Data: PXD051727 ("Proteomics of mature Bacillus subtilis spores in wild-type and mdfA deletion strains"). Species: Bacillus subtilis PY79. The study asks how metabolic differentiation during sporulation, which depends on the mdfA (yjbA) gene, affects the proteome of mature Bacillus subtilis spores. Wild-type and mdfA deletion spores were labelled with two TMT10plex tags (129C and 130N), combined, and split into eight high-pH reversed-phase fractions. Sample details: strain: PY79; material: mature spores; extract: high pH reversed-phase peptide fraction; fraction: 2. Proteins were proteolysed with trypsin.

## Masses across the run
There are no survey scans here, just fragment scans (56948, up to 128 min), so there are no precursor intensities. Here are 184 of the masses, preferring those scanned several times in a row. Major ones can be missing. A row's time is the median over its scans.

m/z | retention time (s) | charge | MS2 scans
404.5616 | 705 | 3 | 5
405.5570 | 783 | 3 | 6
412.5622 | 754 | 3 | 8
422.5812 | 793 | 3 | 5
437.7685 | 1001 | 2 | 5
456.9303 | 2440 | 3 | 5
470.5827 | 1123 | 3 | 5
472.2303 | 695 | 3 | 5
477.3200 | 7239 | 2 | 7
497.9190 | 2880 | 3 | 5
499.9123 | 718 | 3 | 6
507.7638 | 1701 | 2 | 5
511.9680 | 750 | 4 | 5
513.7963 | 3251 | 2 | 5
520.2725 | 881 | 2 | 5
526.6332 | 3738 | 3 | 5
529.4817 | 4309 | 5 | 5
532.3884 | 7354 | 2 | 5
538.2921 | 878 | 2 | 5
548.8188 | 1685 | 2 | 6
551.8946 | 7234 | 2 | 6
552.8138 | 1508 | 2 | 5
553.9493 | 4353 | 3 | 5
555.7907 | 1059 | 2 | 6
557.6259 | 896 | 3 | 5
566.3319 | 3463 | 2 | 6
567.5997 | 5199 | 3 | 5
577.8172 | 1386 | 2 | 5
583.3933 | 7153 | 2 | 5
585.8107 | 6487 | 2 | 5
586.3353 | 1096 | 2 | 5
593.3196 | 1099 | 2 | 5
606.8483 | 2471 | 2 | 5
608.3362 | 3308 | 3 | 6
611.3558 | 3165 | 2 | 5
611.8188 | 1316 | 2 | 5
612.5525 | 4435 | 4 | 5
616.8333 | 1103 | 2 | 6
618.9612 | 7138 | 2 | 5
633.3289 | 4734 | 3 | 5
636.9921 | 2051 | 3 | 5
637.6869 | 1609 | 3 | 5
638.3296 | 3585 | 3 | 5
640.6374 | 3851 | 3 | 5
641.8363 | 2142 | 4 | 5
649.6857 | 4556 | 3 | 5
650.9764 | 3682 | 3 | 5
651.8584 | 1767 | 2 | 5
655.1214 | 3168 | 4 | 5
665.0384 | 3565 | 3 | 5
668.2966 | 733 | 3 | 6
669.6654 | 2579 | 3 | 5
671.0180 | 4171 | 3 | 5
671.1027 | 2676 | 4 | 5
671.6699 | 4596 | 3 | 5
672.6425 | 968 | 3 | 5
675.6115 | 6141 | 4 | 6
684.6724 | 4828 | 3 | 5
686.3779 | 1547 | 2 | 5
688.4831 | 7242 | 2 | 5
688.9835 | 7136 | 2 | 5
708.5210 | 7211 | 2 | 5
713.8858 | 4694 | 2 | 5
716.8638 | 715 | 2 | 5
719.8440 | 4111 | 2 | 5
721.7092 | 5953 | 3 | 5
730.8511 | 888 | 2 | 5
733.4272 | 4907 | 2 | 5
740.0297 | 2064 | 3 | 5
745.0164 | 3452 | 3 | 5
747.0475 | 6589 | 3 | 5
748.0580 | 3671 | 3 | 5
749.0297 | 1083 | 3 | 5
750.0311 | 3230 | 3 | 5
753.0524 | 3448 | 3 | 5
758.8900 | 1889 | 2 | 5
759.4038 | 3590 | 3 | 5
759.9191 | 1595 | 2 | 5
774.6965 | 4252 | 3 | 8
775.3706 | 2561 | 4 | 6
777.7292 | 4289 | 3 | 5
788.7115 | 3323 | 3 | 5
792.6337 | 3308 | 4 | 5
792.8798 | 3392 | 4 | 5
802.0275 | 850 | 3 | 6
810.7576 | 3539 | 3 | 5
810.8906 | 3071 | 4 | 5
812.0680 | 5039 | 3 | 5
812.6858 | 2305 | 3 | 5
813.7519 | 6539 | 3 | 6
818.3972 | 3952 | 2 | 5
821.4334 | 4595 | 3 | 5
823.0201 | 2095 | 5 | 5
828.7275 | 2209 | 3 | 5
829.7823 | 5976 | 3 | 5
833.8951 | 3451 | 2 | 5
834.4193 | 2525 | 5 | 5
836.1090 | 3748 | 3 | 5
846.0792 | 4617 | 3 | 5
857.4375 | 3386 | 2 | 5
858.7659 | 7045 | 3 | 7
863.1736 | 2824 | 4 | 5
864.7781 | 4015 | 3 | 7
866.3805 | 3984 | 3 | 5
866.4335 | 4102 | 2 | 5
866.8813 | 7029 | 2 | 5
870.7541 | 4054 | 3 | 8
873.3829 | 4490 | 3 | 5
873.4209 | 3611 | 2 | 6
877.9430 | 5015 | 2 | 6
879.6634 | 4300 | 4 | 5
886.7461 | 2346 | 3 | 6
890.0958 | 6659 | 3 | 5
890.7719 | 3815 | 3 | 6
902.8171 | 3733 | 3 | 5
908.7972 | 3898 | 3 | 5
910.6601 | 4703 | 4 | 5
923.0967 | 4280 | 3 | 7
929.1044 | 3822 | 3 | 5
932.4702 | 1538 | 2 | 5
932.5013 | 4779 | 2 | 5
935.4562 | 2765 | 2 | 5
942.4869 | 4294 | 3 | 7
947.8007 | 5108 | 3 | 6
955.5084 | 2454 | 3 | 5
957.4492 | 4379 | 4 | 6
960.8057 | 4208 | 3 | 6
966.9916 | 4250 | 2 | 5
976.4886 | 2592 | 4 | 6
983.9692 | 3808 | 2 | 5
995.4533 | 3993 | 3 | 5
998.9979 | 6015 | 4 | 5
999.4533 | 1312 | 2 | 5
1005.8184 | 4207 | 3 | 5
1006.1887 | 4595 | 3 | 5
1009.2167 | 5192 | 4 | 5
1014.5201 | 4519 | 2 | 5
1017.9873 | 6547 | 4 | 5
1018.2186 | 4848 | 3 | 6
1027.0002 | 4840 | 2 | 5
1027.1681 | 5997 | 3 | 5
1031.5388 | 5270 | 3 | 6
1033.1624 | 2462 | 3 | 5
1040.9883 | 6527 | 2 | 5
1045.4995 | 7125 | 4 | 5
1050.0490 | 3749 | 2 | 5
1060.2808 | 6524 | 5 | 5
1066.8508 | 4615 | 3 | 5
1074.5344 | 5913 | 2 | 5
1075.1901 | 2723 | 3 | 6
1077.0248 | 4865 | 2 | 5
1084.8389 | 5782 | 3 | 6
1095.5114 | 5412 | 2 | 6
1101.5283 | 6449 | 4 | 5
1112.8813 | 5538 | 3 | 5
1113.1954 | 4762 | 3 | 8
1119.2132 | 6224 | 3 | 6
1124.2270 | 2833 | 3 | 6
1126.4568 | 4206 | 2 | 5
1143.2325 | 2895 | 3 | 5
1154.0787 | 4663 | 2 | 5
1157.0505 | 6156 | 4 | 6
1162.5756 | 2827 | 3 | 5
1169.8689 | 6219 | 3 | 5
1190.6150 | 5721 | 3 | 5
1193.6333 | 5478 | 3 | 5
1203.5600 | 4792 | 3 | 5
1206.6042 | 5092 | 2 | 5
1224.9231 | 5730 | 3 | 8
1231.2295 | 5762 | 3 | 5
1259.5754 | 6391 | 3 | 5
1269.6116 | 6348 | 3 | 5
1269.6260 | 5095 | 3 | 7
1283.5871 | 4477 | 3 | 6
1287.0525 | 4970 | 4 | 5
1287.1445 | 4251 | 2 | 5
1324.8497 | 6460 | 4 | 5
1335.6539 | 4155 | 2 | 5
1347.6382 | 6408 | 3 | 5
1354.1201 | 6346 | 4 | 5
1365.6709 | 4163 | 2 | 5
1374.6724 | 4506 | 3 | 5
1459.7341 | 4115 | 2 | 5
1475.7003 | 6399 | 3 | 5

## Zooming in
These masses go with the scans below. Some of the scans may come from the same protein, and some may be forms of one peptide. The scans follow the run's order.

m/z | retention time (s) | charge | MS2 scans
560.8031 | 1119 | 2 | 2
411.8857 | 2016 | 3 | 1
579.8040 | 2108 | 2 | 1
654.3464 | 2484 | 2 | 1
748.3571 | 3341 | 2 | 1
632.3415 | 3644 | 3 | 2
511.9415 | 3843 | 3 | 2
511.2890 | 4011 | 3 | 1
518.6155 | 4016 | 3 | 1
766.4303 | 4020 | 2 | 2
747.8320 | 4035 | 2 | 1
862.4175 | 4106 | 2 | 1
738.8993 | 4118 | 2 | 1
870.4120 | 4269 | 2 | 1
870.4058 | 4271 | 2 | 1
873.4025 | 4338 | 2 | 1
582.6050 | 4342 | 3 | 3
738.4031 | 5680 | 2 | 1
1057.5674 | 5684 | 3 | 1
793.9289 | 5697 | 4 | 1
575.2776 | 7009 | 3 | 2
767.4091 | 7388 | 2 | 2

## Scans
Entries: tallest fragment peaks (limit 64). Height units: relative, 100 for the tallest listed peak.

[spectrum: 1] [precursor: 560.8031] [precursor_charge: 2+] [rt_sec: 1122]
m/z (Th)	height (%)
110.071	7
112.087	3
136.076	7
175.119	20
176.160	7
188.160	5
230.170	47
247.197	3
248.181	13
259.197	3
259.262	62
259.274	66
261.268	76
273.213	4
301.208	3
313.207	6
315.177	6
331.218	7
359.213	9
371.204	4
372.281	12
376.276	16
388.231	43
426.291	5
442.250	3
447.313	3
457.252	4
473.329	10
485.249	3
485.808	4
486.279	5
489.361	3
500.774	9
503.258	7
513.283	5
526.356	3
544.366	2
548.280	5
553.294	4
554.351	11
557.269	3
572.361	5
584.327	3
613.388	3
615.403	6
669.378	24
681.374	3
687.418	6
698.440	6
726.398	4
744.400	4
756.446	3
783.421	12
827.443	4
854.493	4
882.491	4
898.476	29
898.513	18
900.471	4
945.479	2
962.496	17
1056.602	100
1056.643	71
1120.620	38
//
Annotated peaks: 230.170 [tag ion] | 388.231 [y4] | 669.378 [b4-64] | 175.119 [y1] | 783.421 [b6-64] | 554.351 [b3-64] | 503.258 [y5] | 426.291 [b2-64] | 744.400 [y7] | 882.491 [b7-64] | 371.204 [y4-17] | 726.398 [b5-64] | 112.087 [immonium R-17]
Top hit: [+229.1629]-M[+15.9949]IQN[+0.9840]GGVR [70%] or something else [30%]
From: Tyrosine--tRNA ligase 2 (tyrS2, P25151), if the peptide is right

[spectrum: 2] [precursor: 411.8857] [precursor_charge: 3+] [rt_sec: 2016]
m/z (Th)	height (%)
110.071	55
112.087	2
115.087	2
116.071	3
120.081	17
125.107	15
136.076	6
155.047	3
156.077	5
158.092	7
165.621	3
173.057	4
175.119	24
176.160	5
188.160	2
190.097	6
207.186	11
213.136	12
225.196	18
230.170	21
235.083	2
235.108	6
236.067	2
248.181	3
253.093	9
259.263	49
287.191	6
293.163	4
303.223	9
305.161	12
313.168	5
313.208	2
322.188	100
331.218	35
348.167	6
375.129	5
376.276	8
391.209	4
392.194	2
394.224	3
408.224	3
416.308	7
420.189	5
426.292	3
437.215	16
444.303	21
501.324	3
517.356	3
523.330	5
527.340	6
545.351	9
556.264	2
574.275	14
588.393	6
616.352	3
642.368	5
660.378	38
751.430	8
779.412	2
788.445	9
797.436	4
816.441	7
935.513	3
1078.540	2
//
Annotated peaks: 322.188 [y2] | 110.071 [immonium H] | 660.378 [b4] | 331.218 [b1] | 175.119 [y1] | 230.170 [tag ion] | 444.303 [b2] | 120.081 [immonium F] | 437.215 [y3] | 574.275 [y4] | 305.161 [y2-17] | 303.223 [a1] | 545.351 [b3] | 253.093 [internal DH] | 416.308 [a2] | 158.092 [y1-17] | 527.340 [b3-18] | 420.189 [y3-17] | 642.368 [b4-18] | 797.436 [b5] | 517.356 [a3] | 426.292 [b2-18] | 112.087 [immonium R-17] | 556.264 [y4-18]
Top hit: [+229.1629]-TLTDHN[+0.9840]FR [99%]
From: Cyclic di-AMP receptor A (darA, P37538)

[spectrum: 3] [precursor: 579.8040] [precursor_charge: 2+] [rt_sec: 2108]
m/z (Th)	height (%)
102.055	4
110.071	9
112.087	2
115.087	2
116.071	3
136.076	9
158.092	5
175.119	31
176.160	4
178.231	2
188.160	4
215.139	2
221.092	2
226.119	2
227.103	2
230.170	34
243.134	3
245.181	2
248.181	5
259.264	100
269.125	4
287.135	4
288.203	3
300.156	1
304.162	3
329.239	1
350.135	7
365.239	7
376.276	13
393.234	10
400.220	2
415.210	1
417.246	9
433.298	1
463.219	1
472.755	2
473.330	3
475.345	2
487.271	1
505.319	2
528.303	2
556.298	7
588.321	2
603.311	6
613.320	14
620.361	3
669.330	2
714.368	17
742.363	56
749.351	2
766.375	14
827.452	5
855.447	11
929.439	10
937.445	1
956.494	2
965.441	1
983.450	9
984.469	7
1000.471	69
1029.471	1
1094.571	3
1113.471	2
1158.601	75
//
Annotated peaks: 1158.601 [p] | 742.363 [b4] | 230.170 [tag ion] | 175.119 [y1] | 714.368 [a4] | 613.320 [b3] | 766.375 [y6] | 855.447 [b5] | 393.234 [b1] | 417.246 [y3] | 136.076 [immonium Y] | 556.298 [b2] | 365.239 [a1] | 350.135 [internal YGE] | 603.311 [y5] | 158.092 [y1-17] | 827.452 [a5] | 287.135 [y2-17] | 102.055 [immonium E] | 304.162 [y2] | 749.351 [y6-17] | 400.220 [y3-17] | 528.303 [a2] | 112.087 [immonium R-17] | 300.156 [internal GEI] | 463.219 [internal YGEI]
Top hit: [+229.1629]-YYGEIER [99%]
From: Spore coat protein P (cotP, P96698)

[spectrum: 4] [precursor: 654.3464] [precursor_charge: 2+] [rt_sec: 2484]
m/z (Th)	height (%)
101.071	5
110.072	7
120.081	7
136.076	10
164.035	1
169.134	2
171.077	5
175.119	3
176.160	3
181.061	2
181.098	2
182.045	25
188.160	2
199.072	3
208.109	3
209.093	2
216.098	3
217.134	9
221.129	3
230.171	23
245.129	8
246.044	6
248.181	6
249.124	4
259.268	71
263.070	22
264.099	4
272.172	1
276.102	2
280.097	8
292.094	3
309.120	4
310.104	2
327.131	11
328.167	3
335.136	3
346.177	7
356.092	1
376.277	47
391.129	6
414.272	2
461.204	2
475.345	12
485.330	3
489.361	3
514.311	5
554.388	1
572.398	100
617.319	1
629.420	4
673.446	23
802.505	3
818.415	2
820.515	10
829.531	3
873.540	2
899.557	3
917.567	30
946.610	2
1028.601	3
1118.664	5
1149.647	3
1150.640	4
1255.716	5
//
Annotated peaks: 572.398 [y3] | 376.277 [y1] | 917.567 [y6] | 673.446 [y4] | 230.171 [tag ion] | 263.070 [b2] | 475.345 [y2] | 327.131 [b3-64] | 820.515 [y5] | 217.134 [internal PF-28] | 245.129 [internal PF] | 120.081 [immonium F] | 346.177 [internal PFT] | 391.129 [b3] | 101.071 [immonium Q] | 514.311 [y7-18^2] | 249.124 [internal FT] | 899.557 [y6-18] | 199.072 [b2-64] | 802.505 [y5-18] | 328.167 [internal PFT-18] | 221.129 [internal FT-28] | 1028.601 [y7-17] | 276.102 [internal M[+15.9949]Q] | 554.388 [y3-18]
Top hit: DM[+15.9949]QPFTPVK[+229.1629] [99%]
From: Protein CotJA (cotJA, Q45536)

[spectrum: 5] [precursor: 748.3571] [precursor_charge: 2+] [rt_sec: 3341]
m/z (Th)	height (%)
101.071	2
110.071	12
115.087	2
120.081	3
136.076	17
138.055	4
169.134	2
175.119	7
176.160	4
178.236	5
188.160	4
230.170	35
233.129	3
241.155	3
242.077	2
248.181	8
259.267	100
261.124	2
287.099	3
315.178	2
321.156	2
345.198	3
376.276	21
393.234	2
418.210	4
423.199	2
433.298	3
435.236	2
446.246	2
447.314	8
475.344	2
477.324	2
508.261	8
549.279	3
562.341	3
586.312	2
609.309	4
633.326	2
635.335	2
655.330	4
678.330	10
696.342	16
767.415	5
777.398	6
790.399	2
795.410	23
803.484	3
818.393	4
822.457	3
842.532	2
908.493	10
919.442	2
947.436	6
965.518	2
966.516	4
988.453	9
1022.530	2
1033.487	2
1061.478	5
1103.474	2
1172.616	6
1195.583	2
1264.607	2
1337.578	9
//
Annotated peaks: 230.170 [tag ion] | 136.076 [immonium Y] | 988.453 [y7] | 508.261 [b2] | 175.119 [y1] | 947.436 [b5] | 1061.478 [b6] | 818.393 [b4] | 655.330 [b3] | 418.210 [y3-17] | 549.279 [y4] | 120.081 [immonium F] | 393.234 [b1] | 1103.474 [y8] | 919.442 [a5] | 321.156 [y2-17] | 790.399 [a4] | 1033.487 [a6] | 435.236 [y3]
Top hit: [+229.1629]-YDFYENPYR [99%]
From: Protein CotJA (cotJA, Q45536)

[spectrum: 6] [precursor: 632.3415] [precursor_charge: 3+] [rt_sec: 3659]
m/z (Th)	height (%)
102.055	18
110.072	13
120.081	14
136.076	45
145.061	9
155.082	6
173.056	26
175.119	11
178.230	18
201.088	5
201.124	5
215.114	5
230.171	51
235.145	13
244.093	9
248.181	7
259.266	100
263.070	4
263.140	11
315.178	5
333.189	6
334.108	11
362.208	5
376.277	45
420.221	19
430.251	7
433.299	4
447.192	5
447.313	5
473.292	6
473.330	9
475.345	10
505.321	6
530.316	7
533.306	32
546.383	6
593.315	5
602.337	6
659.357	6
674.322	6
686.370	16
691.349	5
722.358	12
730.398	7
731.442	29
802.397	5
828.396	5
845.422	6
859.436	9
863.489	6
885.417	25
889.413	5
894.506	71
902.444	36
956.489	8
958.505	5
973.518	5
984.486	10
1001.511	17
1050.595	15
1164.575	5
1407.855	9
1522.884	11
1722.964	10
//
Annotated peaks: 894.506 [y8] | 230.171 [tag ion] | 902.444 [b7] | 885.417 [b7-17] | 1001.511 [b8] | 1050.595 [y10] | 120.081 [immonium F] | 175.119 [y1] | 984.486 [b8-17] | 845.422 [b6] | 828.396 [b6-17] | 973.518 [a8]
Top hit: [+229.1629]-VTDQDGGVIAFSTVTR [55%] or something else [45%]
From: Uncharacterized protein (SC09_contig4orf00182, A0A0D1IZE9), if the peptide is right

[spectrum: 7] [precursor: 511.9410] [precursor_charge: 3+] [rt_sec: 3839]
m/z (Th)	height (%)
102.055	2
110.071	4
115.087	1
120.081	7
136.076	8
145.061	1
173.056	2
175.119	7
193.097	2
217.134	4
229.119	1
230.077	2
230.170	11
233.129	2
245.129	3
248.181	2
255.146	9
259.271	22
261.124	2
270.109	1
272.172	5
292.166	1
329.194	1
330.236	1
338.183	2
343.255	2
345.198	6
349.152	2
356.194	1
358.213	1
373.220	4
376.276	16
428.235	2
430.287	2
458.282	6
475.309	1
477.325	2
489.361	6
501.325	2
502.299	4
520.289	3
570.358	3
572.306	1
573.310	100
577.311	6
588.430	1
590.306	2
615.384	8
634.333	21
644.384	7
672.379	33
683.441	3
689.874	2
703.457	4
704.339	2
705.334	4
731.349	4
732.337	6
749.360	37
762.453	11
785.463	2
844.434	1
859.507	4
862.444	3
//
Annotated peaks: 573.310 [b3] | 749.360 [y7] | 672.379 [b4] | 634.333 [y6] | 230.170 [tag ion] | 255.146 [y2-17] | 644.384 [a4] | 175.119 [y1] | 120.081 [immonium F] | 577.311 [y5] | 732.337 [y7-17] | 345.198 [b1] | 458.282 [b2] | 272.172 [y2] | 731.349 [y7-18] | 373.220 [y3] | 862.444 [y8] | 520.289 [y4] | 173.056 [internal N[+0.9840]G] | 785.463 [b5] | 430.287 [a2] | 230.077 [internal N[+0.9840]GG] | 356.194 [y3-17] | 145.061 [internal N[+0.9840]G-28] | 844.434 [y8-18] | 229.119 [internal IN[+0.9840]]
Top hit: [+229.1629]-DIN[+0.9840]VIN[+0.9840]GGFTPR [99%]
From: Uncharacterized protein YjdH (yjdH, O31649)

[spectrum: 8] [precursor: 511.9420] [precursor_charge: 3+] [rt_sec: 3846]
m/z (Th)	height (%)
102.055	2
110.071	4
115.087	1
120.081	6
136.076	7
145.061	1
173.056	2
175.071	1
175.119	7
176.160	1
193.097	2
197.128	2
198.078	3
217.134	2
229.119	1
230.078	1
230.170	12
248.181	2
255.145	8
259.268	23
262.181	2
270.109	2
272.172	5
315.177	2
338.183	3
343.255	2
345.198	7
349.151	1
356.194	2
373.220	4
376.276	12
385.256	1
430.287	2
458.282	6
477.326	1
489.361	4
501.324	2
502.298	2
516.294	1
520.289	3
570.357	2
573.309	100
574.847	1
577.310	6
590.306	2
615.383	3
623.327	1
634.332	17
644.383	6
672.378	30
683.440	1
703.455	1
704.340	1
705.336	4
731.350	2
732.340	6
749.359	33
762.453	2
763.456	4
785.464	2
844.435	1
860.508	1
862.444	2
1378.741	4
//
The same precursor as scan 7 and at about the same time. Recurring here: that scan's y1, y2, y3, y4, y5, y6, y7 and y8.
Annotated peaks: 573.309 [b3] | 749.359 [y7] | 672.378 [b4] | 634.332 [y6] | 230.170 [tag ion] | 255.145 [y2-17] | 345.198 [b1] | 175.119 [y1] | 120.081 [immonium F] | 577.310 [y5] | 644.383 [a4] | 458.282 [b2] | 272.172 [y2] | 373.220 [y3] | 520.289 [y4] | 731.350 [y7-18] | 430.287 [a2] | 862.444 [y8] | 173.056 [internal N[+0.9840]G] | 356.194 [y3-17] | 785.464 [b5] | 230.078 [internal N[+0.9840]GG] | 145.061 [internal N[+0.9840]G-28] | 229.119 [internal IN[+0.9840]] | 844.435 [y8-18]
Top hit: [+229.1629]-DIN[+0.9840]VIN[+0.9840]GGFTPR [99%]
From: Uncharacterized protein YjdH (yjdH, O31649)

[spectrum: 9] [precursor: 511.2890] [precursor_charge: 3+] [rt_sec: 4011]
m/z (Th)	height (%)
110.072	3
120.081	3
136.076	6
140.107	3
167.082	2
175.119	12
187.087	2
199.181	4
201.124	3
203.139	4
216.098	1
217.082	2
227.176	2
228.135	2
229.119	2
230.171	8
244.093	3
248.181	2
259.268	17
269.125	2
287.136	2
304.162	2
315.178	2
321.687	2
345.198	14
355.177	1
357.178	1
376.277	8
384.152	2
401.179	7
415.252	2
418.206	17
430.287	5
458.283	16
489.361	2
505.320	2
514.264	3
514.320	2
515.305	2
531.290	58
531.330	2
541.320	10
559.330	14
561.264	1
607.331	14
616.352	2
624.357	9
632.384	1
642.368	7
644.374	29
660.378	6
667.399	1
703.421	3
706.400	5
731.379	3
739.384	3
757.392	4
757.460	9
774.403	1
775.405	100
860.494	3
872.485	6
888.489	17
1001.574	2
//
Annotated peaks: 775.405 [b5] | 531.290 [y4] | 644.374 [y5] | 888.489 [b6] | 418.206 [y3] | 458.283 [b2] | 559.330 [b3] | 345.198 [b1] | 175.119 [y1] | 541.320 [b3-18] | 757.460 [y6] | 230.171 [tag ion] | 642.368 [b4-18] | 401.179 [y3-17] | 872.485 [y7] | 660.378 [b4] | 430.287 [a2] | 757.392 [b5-18] | 199.181 [internal LI-28] | 860.494 [a6] | 514.264 [y4-17] | 201.124 [internal DL-28] | 244.093 [internal NE] | 287.136 [y2-17] | 304.162 [y2] | 531.330 [a3] | 228.135 [internal IN] | 217.082 [internal TD] | 1001.574 [b7] | 227.176 [internal LI] | 229.119 [internal DL] | 632.384 [a4] | 357.178 [internal INE] | 216.098 [internal NE-28]
Top hit: [+229.1629]-DLTTDLIINER [99%]
From: Large ribosomal subunit protein bL17 (rplQ, P20277)

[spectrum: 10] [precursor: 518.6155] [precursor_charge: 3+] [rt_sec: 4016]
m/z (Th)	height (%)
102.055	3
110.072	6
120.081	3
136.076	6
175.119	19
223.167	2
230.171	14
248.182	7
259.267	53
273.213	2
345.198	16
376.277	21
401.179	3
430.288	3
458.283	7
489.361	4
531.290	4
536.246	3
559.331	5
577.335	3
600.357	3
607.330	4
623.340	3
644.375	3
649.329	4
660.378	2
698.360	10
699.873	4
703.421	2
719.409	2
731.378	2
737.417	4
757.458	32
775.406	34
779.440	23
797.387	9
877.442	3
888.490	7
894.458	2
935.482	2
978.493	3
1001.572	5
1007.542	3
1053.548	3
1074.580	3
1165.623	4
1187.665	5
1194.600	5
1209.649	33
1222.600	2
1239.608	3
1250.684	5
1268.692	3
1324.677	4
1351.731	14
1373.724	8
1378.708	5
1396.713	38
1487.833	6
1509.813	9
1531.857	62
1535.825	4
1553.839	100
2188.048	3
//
Against scan 9, this peptide measures about 21.98 Da heavier. Recurring here: scan 9's b1, b2, b3, b4, y1, y4, y5 and y6. Shifted by that mass: scan 9's b5 to 797.387.
Annotated peaks: 1553.839 [p] | 1209.649 [y10] | 757.458 [y6] | 175.119 [y1] | 345.198 [b1] | 230.171 [tag ion] | 797.387 [b5] | 458.283 [b2] | 559.331 [b3] | 1250.684 [b9] | 531.290 [y4] | 644.375 [y5] | 401.179 [y3-17] | 877.442 [y7-17] | 102.055 [immonium E] | 430.288 [a2] | 978.493 [y8-17] | 660.378 [b4]
Top hit: [+229.1629]-DLTTDLIINER, carrying a sodium ion in place of a proton (+21.982 Da) at an undetermined site [90%]
From: Large ribosomal subunit protein bL17 (rplQ, P20277)

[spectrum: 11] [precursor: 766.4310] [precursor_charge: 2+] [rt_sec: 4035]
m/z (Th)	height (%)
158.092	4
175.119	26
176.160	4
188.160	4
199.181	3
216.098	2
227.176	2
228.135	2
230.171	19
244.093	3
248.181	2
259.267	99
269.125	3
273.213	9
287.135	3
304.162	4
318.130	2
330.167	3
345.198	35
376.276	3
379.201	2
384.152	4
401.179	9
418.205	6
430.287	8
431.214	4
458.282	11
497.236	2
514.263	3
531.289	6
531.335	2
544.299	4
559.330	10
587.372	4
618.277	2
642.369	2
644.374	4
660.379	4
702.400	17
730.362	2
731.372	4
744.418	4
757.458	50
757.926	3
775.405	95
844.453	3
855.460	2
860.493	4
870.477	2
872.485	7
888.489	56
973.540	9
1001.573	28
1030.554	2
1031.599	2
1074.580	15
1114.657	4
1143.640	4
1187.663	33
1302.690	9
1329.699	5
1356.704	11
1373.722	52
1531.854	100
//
The same neutral mass as scan 9, in a different charge state and at about the same time. The peaks in common include scan 9's b7, y1, y2, y3, y4, y5, y6 and y7.
Annotated peaks: 1531.854 [p] | 775.405 [b5] | 888.489 [b6] | 757.458 [y6] | 345.198 [b1] | 1187.663 [y10] | 1001.573 [b7] | 175.119 [y1] | 230.171 [tag ion] | 1074.580 [y9] | 458.282 [b2] | 559.330 [b3] | 401.179 [y3-17] | 973.540 [y8] | 430.287 [a2] | 872.485 [y7] | 531.289 [y4] | 418.205 [y3] | 431.214 [internal LTTD] | 644.374 [y5] | 1114.657 [b8] | 860.493 [a6] | 304.162 [y2] | 660.379 [b4] | 158.092 [y1-17] | 514.263 [y4-17] | 244.093 [internal NE] | 199.181 [internal LI-28] | 287.135 [y2-17] | 330.167 [internal TDL] | 216.098 [internal NE-28] | 642.369 [b4-18] | 870.477 [b6-18] | 855.460 [y7-17] | 228.135 [internal IN] | 318.130 [internal TTD] | 531.335 [a3] | 227.176 [internal LI]
Top hit: [+229.1629]-DLTTDLIINER [99%]
From: Large ribosomal subunit protein bL17 (rplQ, P20277)

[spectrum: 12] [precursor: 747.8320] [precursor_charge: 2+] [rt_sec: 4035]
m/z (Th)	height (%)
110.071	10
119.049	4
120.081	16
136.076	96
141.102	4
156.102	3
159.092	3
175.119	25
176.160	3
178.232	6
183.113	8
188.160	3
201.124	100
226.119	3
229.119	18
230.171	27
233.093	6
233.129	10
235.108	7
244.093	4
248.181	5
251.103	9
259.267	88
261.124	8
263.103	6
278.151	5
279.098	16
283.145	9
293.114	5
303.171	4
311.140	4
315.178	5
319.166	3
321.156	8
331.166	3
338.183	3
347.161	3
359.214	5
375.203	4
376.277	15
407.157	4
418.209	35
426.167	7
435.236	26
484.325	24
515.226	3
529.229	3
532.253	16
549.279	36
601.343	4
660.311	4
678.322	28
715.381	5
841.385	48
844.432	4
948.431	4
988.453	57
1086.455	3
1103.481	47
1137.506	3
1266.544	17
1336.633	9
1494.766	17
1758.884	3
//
Against scan 5, the neutral mass is about 1.05 Da lighter. Shared peaks include that scan's y1, y3, y4, y7 and y8.
Annotated peaks: 201.124 [a2] | 136.076 [immonium Y] | 988.453 [y7] | 841.385 [y6] | 1103.481 [y8] | 549.279 [y4] | 418.209 [y3-17] | 678.322 [y5] | 435.236 [y3] | 175.119 [y1] | 229.119 [b2] | 1266.544 [y9] | 279.098 [internal YD] | 532.253 [y4-17] | 120.081 [immonium F] | 233.129 [internal PY-28] | 283.145 [internal FY-28] | 251.103 [internal YD-28] | 321.156 [y2-17] | 261.124 [internal PY] | 426.167 [internal YDF] | 235.108 [internal DF-28] | 263.103 [internal DF] | 293.114 [internal YE] | 660.311 [y5-18] | 407.157 [internal YEN] | 244.093 [internal EN] | 311.140 [internal FY] | 338.183 [y2] | 1086.455 [y8-17]
Top hit: DLYDFYENPYR [99%]
From: Protein CotJA (cotJA, Q45536)

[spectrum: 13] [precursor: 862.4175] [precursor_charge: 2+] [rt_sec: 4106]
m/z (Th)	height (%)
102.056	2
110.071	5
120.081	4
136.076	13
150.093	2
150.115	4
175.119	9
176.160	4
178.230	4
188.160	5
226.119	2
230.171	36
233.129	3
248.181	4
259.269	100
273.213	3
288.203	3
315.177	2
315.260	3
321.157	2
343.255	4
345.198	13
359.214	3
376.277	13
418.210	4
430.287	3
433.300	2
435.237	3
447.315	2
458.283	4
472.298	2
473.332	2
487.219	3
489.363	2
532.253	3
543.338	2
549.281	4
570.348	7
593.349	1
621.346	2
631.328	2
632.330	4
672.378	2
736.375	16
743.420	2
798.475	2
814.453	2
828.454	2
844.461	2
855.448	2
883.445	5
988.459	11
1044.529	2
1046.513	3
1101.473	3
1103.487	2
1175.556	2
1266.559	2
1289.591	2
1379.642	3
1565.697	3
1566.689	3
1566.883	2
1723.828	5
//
Against scan 12, the neutral mass is about 229.17 Da heavier. The peaks in common include scan 12's y1, y3, y4, y7, y8 and y9. Moved by the same mass: that scan's b2 to 458.283.
Annotated peaks: 230.171 [tag ion] | 736.375 [b4] | 345.198 [b1] | 136.076 [immonium Y] | 988.459 [y7] | 175.119 [y1] | 883.445 [b5] | 1723.828 [p] | 458.283 [b2] | 120.081 [immonium F] | 549.281 [y4] | 418.210 [y3-17] | 1046.513 [b6] | 430.287 [a2] | 1379.642 [y10] | 435.237 [y3] | 532.253 [y4-17] | 1175.556 [b7] | 321.157 [y2-17] | 621.346 [b3] | 855.448 [a5] | 1266.559 [y9] | 102.056 [immonium E] | 1103.487 [y8] | 1289.591 [b8] | 593.349 [a3]
Top hit: [+229.1629]-DLYDFYENPYR [90%]
From: Protein CotJA (cotJA, Q45536)

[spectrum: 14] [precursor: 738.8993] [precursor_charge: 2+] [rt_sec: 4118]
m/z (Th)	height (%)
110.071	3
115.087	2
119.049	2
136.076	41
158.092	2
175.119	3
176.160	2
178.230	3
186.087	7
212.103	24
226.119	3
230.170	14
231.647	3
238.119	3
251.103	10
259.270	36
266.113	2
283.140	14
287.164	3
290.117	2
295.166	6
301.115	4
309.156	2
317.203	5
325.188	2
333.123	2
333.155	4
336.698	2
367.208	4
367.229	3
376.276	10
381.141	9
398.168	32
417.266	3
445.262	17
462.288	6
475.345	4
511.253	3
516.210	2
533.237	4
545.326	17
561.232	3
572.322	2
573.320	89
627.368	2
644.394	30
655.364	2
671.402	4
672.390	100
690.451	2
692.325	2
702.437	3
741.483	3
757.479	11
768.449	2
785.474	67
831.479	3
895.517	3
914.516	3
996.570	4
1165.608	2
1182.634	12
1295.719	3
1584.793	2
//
Annotated peaks: 672.390 [b4] | 573.320 [b3] | 785.474 [b5] | 136.076 [immonium Y] | 398.168 [internal PNAD] | 644.394 [a4] | 212.103 [internal PN] | 445.262 [b2] | 545.326 [a3] | 230.170 [tag ion] | 283.140 [internal PNA] | 1182.634 [b9] | 757.479 [a5] | 186.087 [internal NA] | 295.166 [y2] | 317.203 [b1] | 996.570 [b7] | 301.115 [internal NAD] | 561.232 [internal PNADY] | 417.266 [a2] | 692.325 [y6] | 1165.608 [b9-17] | 768.449 [b5-17] | 158.092 [internal NA-28] | 655.364 [b4-17] | 325.188 [internal LPN]
Top hit: [+229.1629]-SQQVLPNADYL [99%]
From: Isochorismatase (dhbB, P45743)

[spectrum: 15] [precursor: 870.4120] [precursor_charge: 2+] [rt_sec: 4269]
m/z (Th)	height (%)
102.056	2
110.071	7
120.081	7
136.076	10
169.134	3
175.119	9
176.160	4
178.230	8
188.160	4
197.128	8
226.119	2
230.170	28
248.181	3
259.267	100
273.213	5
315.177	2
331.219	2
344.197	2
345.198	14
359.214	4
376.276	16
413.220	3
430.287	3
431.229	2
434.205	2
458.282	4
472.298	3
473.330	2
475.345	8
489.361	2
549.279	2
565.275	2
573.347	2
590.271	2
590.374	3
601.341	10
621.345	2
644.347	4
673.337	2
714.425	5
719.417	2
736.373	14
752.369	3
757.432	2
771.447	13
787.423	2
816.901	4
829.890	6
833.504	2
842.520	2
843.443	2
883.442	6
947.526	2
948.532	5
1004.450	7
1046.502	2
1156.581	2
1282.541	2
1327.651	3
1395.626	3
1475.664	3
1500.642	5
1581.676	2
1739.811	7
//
Compared with scan 13, this peptide measures about 15.99 Da heavier. The peaks in common include that scan's b1, b2, b3, b4, b5, b6 and y1. Moved by the same mass: scan 13's y4 to 565.275, y7 to 1004.450, y9 to 1282.541, y10 to 1395.626.
Annotated peaks: 230.170 [tag ion] | 736.373 [b4] | 345.198 [b1] | 136.076 [immonium Y] | 175.119 [y1] | 120.081 [immonium F] | 1739.811 [p] | 1004.450 [y7] | 883.442 [b5] | 458.282 [b2] | 430.287 [a2] | 1395.626 [y10] | 434.205 [y3-17] | 102.056 [immonium E] | 1282.541 [y9] | 1046.502 [b6] | 565.275 [y4] | 621.345 [b3]
Top hit: [+229.1629]-DLYDFYENP[+15.9949]YR [75%] or something else [25%]
From: Protein CotJA (cotJA, Q45536), if the peptide is right

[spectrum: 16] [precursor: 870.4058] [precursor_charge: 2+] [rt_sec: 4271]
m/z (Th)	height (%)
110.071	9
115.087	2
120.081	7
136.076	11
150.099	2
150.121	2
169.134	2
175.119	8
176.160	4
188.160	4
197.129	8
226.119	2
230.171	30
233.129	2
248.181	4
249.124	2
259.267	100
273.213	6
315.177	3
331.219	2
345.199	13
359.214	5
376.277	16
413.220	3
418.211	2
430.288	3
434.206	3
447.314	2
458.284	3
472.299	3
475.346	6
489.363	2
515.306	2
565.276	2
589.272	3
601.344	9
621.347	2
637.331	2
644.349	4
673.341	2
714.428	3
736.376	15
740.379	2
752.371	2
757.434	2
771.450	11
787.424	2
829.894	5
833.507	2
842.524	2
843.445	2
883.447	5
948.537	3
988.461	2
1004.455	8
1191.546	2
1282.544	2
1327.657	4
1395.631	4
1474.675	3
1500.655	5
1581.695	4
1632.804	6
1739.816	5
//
Compared with scan 13, this peptide measures about 15.98 Da heavier. Recurring here: scan 13's b1, b2, b3, b4, b5 and y1. Moved by the same mass: that scan's y7 to 1004.455, y9 to 1282.544, y10 to 1395.631.
Annotated peaks: 230.171 [tag ion] | 736.376 [b4] | 345.199 [b1] | 136.076 [immonium Y] | 1004.455 [y7] | 175.119 [y1] | 120.081 [immonium F] | 883.447 [b5] | 1739.816 [p] | 1395.631 [y10] | 430.288 [a2] | 458.284 [b2] | 434.206 [y3-17] | 565.276 [y4] | 621.347 [b3] | 1282.544 [y9]
Top hit: [+229.1629]-DLYDFYENP[+15.9949]YR [70%] or something else [30%]
From: Protein CotJA (cotJA, Q45536), if the peptide is right

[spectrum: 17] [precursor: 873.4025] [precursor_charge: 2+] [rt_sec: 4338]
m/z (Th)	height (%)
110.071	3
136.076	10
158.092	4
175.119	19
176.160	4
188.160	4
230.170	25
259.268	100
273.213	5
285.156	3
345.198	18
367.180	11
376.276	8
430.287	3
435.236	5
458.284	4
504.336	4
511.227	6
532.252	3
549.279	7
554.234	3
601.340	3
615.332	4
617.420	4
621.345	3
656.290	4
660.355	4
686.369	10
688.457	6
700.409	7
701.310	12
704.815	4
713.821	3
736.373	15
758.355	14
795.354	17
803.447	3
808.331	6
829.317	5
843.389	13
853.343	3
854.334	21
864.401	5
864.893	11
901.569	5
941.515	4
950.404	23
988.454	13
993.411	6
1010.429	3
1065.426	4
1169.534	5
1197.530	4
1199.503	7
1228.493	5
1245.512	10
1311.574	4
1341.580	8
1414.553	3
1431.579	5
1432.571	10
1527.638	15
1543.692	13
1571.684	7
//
Against scan 13, the neutral mass is about 21.97 Da heavier. The peaks in common include that scan's b1, b2, b3, y1, y3, y4 and y7. Moved by the same mass: scan 13's b4 to 758.355, b7 to 1197.530, b8 to 1311.574.
Annotated peaks: 230.170 [tag ion] | 175.119 [y1] | 345.198 [b1] | 758.355 [b4] | 988.454 [y7] | 1543.692 [a10] | 701.310 [y10^2] | 864.893 [p-17^2] | 136.076 [immonium Y] | 549.279 [y4] | 1571.684 [b10] | 1169.534 [a7] | 435.236 [y3] | 864.401 [p-18^2] | 458.284 [b2] | 1197.530 [b7] | 158.092 [y1-17] | 1311.574 [b8] | 532.252 [y4-17] | 430.287 [a2] | 554.234 [y8-18^2] | 621.345 [b3]
Top hit: [+229.1629]-DLYDFYENPYR plus a sodium ion in place of a proton (+21.982 Da), site not determined [90%]
From: Protein CotJA (cotJA, Q45536)

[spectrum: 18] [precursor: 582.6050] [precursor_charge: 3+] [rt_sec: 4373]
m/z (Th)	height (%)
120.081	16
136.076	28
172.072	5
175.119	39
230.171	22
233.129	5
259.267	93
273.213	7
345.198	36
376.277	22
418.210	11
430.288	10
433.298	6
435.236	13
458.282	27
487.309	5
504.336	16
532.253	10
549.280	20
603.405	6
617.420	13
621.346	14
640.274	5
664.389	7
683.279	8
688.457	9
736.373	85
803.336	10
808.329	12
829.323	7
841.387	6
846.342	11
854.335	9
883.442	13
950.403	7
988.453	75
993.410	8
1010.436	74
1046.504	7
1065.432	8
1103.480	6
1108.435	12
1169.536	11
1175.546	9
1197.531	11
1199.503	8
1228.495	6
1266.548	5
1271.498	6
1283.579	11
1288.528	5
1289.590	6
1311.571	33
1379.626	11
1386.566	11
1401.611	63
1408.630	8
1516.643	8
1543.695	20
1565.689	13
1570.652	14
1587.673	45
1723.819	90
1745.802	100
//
Same neutral mass as scan 17, at another charge. A modification may sit on another residue here, which would move the fragments between the two sites. Shared peaks include that scan's b1, b2, b3, b7, b8, y1, y3 and y4.
Annotated peaks: 1745.802 [p] | 736.373 [b4] | 1010.436 [y7] | 1401.611 [y10] | 175.119 [y1] | 345.198 [b1] | 1311.571 [b8] | 136.076 [immonium Y] | 458.282 [b2] | 230.171 [tag ion] | 549.280 [y4] | 120.081 [immonium F] | 621.346 [b3] | 883.442 [b5] | 435.236 [y3] | 1108.435 [y8-17] | 846.342 [y6-17] | 1197.531 [b7] | 418.210 [y3-17] | 1169.536 [a7] | 1283.579 [a8] | 430.288 [a2] | 532.253 [y4-17] | 993.410 [y7-17] | 683.279 [y5-17] | 1408.630 [b9] | 1046.504 [b6] | 1271.498 [y9-17] | 1288.528 [y9]
Top hit: [+229.1629]-DLYDFYENPYR and a sodium ion in place of a proton (+21.982 Da), position not fixed by the fragments [90%]
From: Protein CotJA (cotJA, Q45536)

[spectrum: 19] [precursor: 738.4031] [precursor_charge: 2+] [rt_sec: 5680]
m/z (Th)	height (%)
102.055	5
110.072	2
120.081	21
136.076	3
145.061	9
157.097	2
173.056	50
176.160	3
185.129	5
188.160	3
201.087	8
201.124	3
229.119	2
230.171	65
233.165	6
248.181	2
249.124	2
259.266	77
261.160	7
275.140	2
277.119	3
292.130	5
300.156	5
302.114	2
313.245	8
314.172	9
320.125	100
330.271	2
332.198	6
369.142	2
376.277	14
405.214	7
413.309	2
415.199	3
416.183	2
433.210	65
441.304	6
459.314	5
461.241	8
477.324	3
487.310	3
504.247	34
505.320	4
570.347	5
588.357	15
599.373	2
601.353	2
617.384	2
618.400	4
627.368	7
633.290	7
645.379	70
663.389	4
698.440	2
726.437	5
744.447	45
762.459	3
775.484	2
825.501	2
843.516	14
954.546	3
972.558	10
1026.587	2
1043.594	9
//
Annotated peaks: 230.171 [tag ion] | 504.247 [y4] | 843.516 [b7] | 972.558 [b8] | 633.290 [y5] | 102.055 [immonium E] | 954.546 [b8-18] | 825.501 [b7-18]
Top hit: [+229.1629]-AASSAILENSQR [60%] or something else [40%]
From: Uncharacterized protein YhaN (yhaN, O08455), if the peptide is right

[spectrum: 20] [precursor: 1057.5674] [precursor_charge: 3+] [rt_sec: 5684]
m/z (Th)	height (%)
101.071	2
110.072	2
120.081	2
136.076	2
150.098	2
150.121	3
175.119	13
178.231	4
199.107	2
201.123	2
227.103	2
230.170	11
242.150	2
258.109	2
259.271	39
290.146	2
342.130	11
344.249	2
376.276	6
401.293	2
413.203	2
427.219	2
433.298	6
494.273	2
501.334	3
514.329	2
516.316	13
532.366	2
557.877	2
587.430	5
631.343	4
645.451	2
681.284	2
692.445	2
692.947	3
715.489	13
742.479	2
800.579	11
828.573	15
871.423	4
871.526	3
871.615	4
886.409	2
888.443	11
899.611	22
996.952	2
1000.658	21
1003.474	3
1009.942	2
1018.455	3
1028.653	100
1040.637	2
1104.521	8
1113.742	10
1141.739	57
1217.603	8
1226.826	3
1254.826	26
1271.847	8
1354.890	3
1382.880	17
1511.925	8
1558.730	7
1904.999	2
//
Annotated peaks: 1028.653 [b5] | 1141.739 [b6] | 1254.826 [b7] | 899.611 [b4] | 1000.658 [a5] | 1382.880 [b8] | 828.573 [b3] | 715.489 [b2] | 516.316 [y4] | 175.119 [y1] | 800.579 [a3] | 230.170 [tag ion] | 888.443 [y7] | 342.130 [internal PED] | 1113.742 [a6] | 1511.925 [b9] | 1104.521 [y9] | 1217.603 [y10] | 1558.730 [y13] | 587.430 [b1] | 631.343 [y5] | 871.423 [y7-17] | 871.615 [a4] | 1003.474 [y8] | 1354.890 [a8] | 1226.826 [a7] | 199.107 [internal TP] | 227.103 [internal PE] | 258.109 [internal QE] | 242.150 [internal QI] | 101.071 [immonium Q] | 290.146 [y2]
Top hit: [+229.1629]-K[+229.1629]QIAELLQETPEDITDQEDLLDR [99%]
From: Isochorismatase (dhbB, P45743)

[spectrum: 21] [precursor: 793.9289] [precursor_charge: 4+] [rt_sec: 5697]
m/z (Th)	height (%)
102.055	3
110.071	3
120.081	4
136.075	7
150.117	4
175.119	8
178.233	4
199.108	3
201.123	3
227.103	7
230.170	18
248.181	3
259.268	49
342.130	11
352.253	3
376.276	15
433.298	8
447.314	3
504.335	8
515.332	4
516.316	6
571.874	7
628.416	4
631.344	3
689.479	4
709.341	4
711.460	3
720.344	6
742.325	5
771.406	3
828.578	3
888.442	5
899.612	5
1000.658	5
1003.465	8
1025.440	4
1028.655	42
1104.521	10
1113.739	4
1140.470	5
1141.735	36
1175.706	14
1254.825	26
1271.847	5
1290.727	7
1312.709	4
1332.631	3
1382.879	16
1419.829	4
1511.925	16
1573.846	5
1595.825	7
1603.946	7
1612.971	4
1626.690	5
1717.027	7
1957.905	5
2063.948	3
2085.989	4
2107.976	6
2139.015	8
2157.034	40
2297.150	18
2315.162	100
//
Annotated peaks: 1028.655 [b5] | 1141.735 [b6] | 1254.825 [b7] | 230.170 [tag ion] | 1382.879 [b8] | 1511.925 [b9] | 342.130 [internal PED] | 1104.521 [y9] | 175.119 [y1] | 1003.465 [y8] | 516.316 [y4] | 888.442 [y7] | 1000.658 [a5] | 899.612 [b4] | 1113.739 [a6] | 1612.971 [b10] | 828.578 [b3] | 1332.631 [y11] | 631.344 [y5] | 102.055 [immonium E]
Top hit: [+229.1629]-K[+229.1629]QIAELLQETPEDITDQEDLLDR with an M+2 precursor [99%]
From: Isochorismatase (dhbB, P45743)

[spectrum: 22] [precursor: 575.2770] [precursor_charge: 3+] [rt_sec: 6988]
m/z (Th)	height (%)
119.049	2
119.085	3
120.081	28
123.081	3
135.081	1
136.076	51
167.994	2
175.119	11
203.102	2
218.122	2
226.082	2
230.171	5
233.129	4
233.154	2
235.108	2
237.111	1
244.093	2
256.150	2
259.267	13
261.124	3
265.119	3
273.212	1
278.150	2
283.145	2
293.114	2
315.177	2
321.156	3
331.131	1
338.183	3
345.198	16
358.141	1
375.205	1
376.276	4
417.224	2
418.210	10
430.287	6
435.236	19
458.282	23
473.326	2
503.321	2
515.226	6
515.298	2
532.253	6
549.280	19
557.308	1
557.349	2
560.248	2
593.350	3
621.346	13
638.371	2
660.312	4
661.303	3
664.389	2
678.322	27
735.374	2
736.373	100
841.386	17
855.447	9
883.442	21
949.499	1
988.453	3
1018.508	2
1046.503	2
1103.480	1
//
Same neutral mass as scan 13, at another charge, but 48 min later. Recurring here: that scan's b4, b5, b6, y1, y3, y4, y7 and y8.
Annotated peaks: 736.373 [b4] | 136.076 [immonium Y] | 120.081 [immonium F] | 678.322 [y5] | 458.282 [b2] | 883.442 [b5] | 435.236 [y3] | 549.280 [y4] | 841.386 [y6] | 345.198 [b1] | 621.346 [b3] | 175.119 [y1] | 418.210 [y3-17] | 855.447 [a5] | 532.253 [y4-17] | 430.287 [a2] | 230.171 [tag ion] | 660.312 [y5-18] | 233.129 [internal PY-28] | 988.453 [y7] | 321.156 [y2-17] | 593.350 [a3] | 265.119 [internal YE-28] | 338.183 [y2] | 261.124 [internal PY] | 1018.508 [a6] | 1046.503 [b6] | 226.082 [internal EN-18] | 244.093 [internal EN] | 218.122 [y3^2] | 417.224 [y3-18] | 293.114 [internal YE] | 1103.480 [y8]
Top hit: [+229.1629]-DLYDFYENPYR [99%]
From: Protein CotJA (cotJA, Q45536)

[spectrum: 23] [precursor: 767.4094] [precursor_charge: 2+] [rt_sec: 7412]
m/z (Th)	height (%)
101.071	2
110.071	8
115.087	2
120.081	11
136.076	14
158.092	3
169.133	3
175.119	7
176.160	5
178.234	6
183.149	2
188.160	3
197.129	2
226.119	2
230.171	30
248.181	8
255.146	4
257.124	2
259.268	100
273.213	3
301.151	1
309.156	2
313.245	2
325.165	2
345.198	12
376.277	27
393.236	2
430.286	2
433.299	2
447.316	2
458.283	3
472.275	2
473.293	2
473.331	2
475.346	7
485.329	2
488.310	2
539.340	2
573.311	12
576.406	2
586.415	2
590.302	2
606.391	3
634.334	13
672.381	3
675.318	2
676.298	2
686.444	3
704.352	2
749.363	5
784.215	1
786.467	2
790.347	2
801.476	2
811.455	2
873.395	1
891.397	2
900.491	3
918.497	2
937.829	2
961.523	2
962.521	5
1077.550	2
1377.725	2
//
The same neutral mass as scan 8, at another charge, but 59 min later. Recurring here: scan 8's b1, b2, b3, b4, y1, y6 and y7.
Annotated peaks: 230.171 [tag ion] | 634.334 [y6] | 573.311 [b3] | 345.198 [b1] | 120.081 [immonium F] | 175.119 [y1] | 749.363 [y7] | 255.146 [y2-17] | 158.092 [y1-17] | 672.381 [b4] | 458.283 [b2] | 900.491 [b6] | 430.286 [a2] | 309.156 [y6-17^2] | 961.523 [y9]
Top hit: [+229.1629]-DIN[+0.9840]VIN[+0.9840]GGFTPR [99%]
From: Uncharacterized protein YjdH (yjdH, O31649)

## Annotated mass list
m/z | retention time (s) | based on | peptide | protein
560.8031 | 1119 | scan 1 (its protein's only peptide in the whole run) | [+229.1629]-M[+15.9949]IQN[+0.9840]GGVR (uncertain) | tyrS2, if the peptide is right (rests on one peptide)
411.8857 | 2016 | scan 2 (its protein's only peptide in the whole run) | [+229.1629]-TLTDHN[+0.9840]FR | darA (rests on one peptide)
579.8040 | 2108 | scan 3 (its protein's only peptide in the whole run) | [+229.1629]-YYGEIER | cotP (rests on one peptide)
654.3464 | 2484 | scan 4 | DM[+15.9949]QPFTPVK[+229.1629] | cotJA
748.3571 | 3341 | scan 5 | [+229.1629]-YDFYENPYR | cotJA
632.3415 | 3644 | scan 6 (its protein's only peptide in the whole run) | [+229.1629]-VTDQDGGVIAFSTVTR (uncertain) | Uncharacterized protein (A0A0D1IZE9), if the peptide is right (rests on one peptide)
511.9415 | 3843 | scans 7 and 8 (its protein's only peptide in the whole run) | [+229.1629]-DIN[+0.9840]VIN[+0.9840]GGFTPR | yjdH (rests on one peptide)
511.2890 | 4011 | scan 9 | [+229.1629]-DLTTDLIINER | rplQ
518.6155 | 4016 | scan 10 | [+229.1629]-DLTTDLIINER + a sodium ion in place of a proton (+21.982 Da) (site open) | rplQ
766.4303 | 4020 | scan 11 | [+229.1629]-DLTTDLIINER | rplQ
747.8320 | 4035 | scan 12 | DLYDFYENPYR | cotJA
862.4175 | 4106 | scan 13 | [+229.1629]-DLYDFYENPYR | cotJA
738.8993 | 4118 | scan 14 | [+229.1629]-SQQVLPNADYL | dhbB
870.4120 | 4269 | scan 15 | [+229.1629]-DLYDFYENP[+15.9949]YR (uncertain) | cotJA, if the peptide is right
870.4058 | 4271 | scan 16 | [+229.1629]-DLYDFYENP[+15.9949]YR (uncertain) | cotJA, if the peptide is right
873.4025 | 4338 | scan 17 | [+229.1629]-DLYDFYENPYR plus a sodium ion in place of a proton (+21.982 Da), site not determined | cotJA
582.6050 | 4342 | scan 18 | [+229.1629]-DLYDFYENPYR + a sodium ion in place of a proton (+21.982 Da) (site open) | cotJA
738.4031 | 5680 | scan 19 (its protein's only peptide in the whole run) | [+229.1629]-AASSAILENSQR (uncertain) | yhaN, if the peptide is right (rests on one peptide)
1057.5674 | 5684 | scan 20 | [+229.1629]-K[+229.1629]QIAELLQETPEDITDQEDLLDR | dhbB
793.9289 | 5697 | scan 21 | [+229.1629]-K[+229.1629]QIAELLQETPEDITDQEDLLDR with an M+2 precursor | dhbB
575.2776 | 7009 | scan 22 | [+229.1629]-DLYDFYENPYR | cotJA
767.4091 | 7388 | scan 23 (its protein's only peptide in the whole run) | [+229.1629]-DIN[+0.9840]VIN[+0.9840]GGFTPR | yjdH (rests on one peptide)

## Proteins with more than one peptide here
- Scans 4, 5, 12, 13, 17, 18 and 22: 3 peptides of Protein CotJA (cotJA, Q45536). These scans cover residues 3-11 and 63-73 of its 82 residues. Scans 15 and 16 may belong here too.
- Scans 14, 20 and 21: 2 peptides of Isochorismatase (dhbB, P45743). These scans cover residues 237-259 and 302-312 of its 312 residues.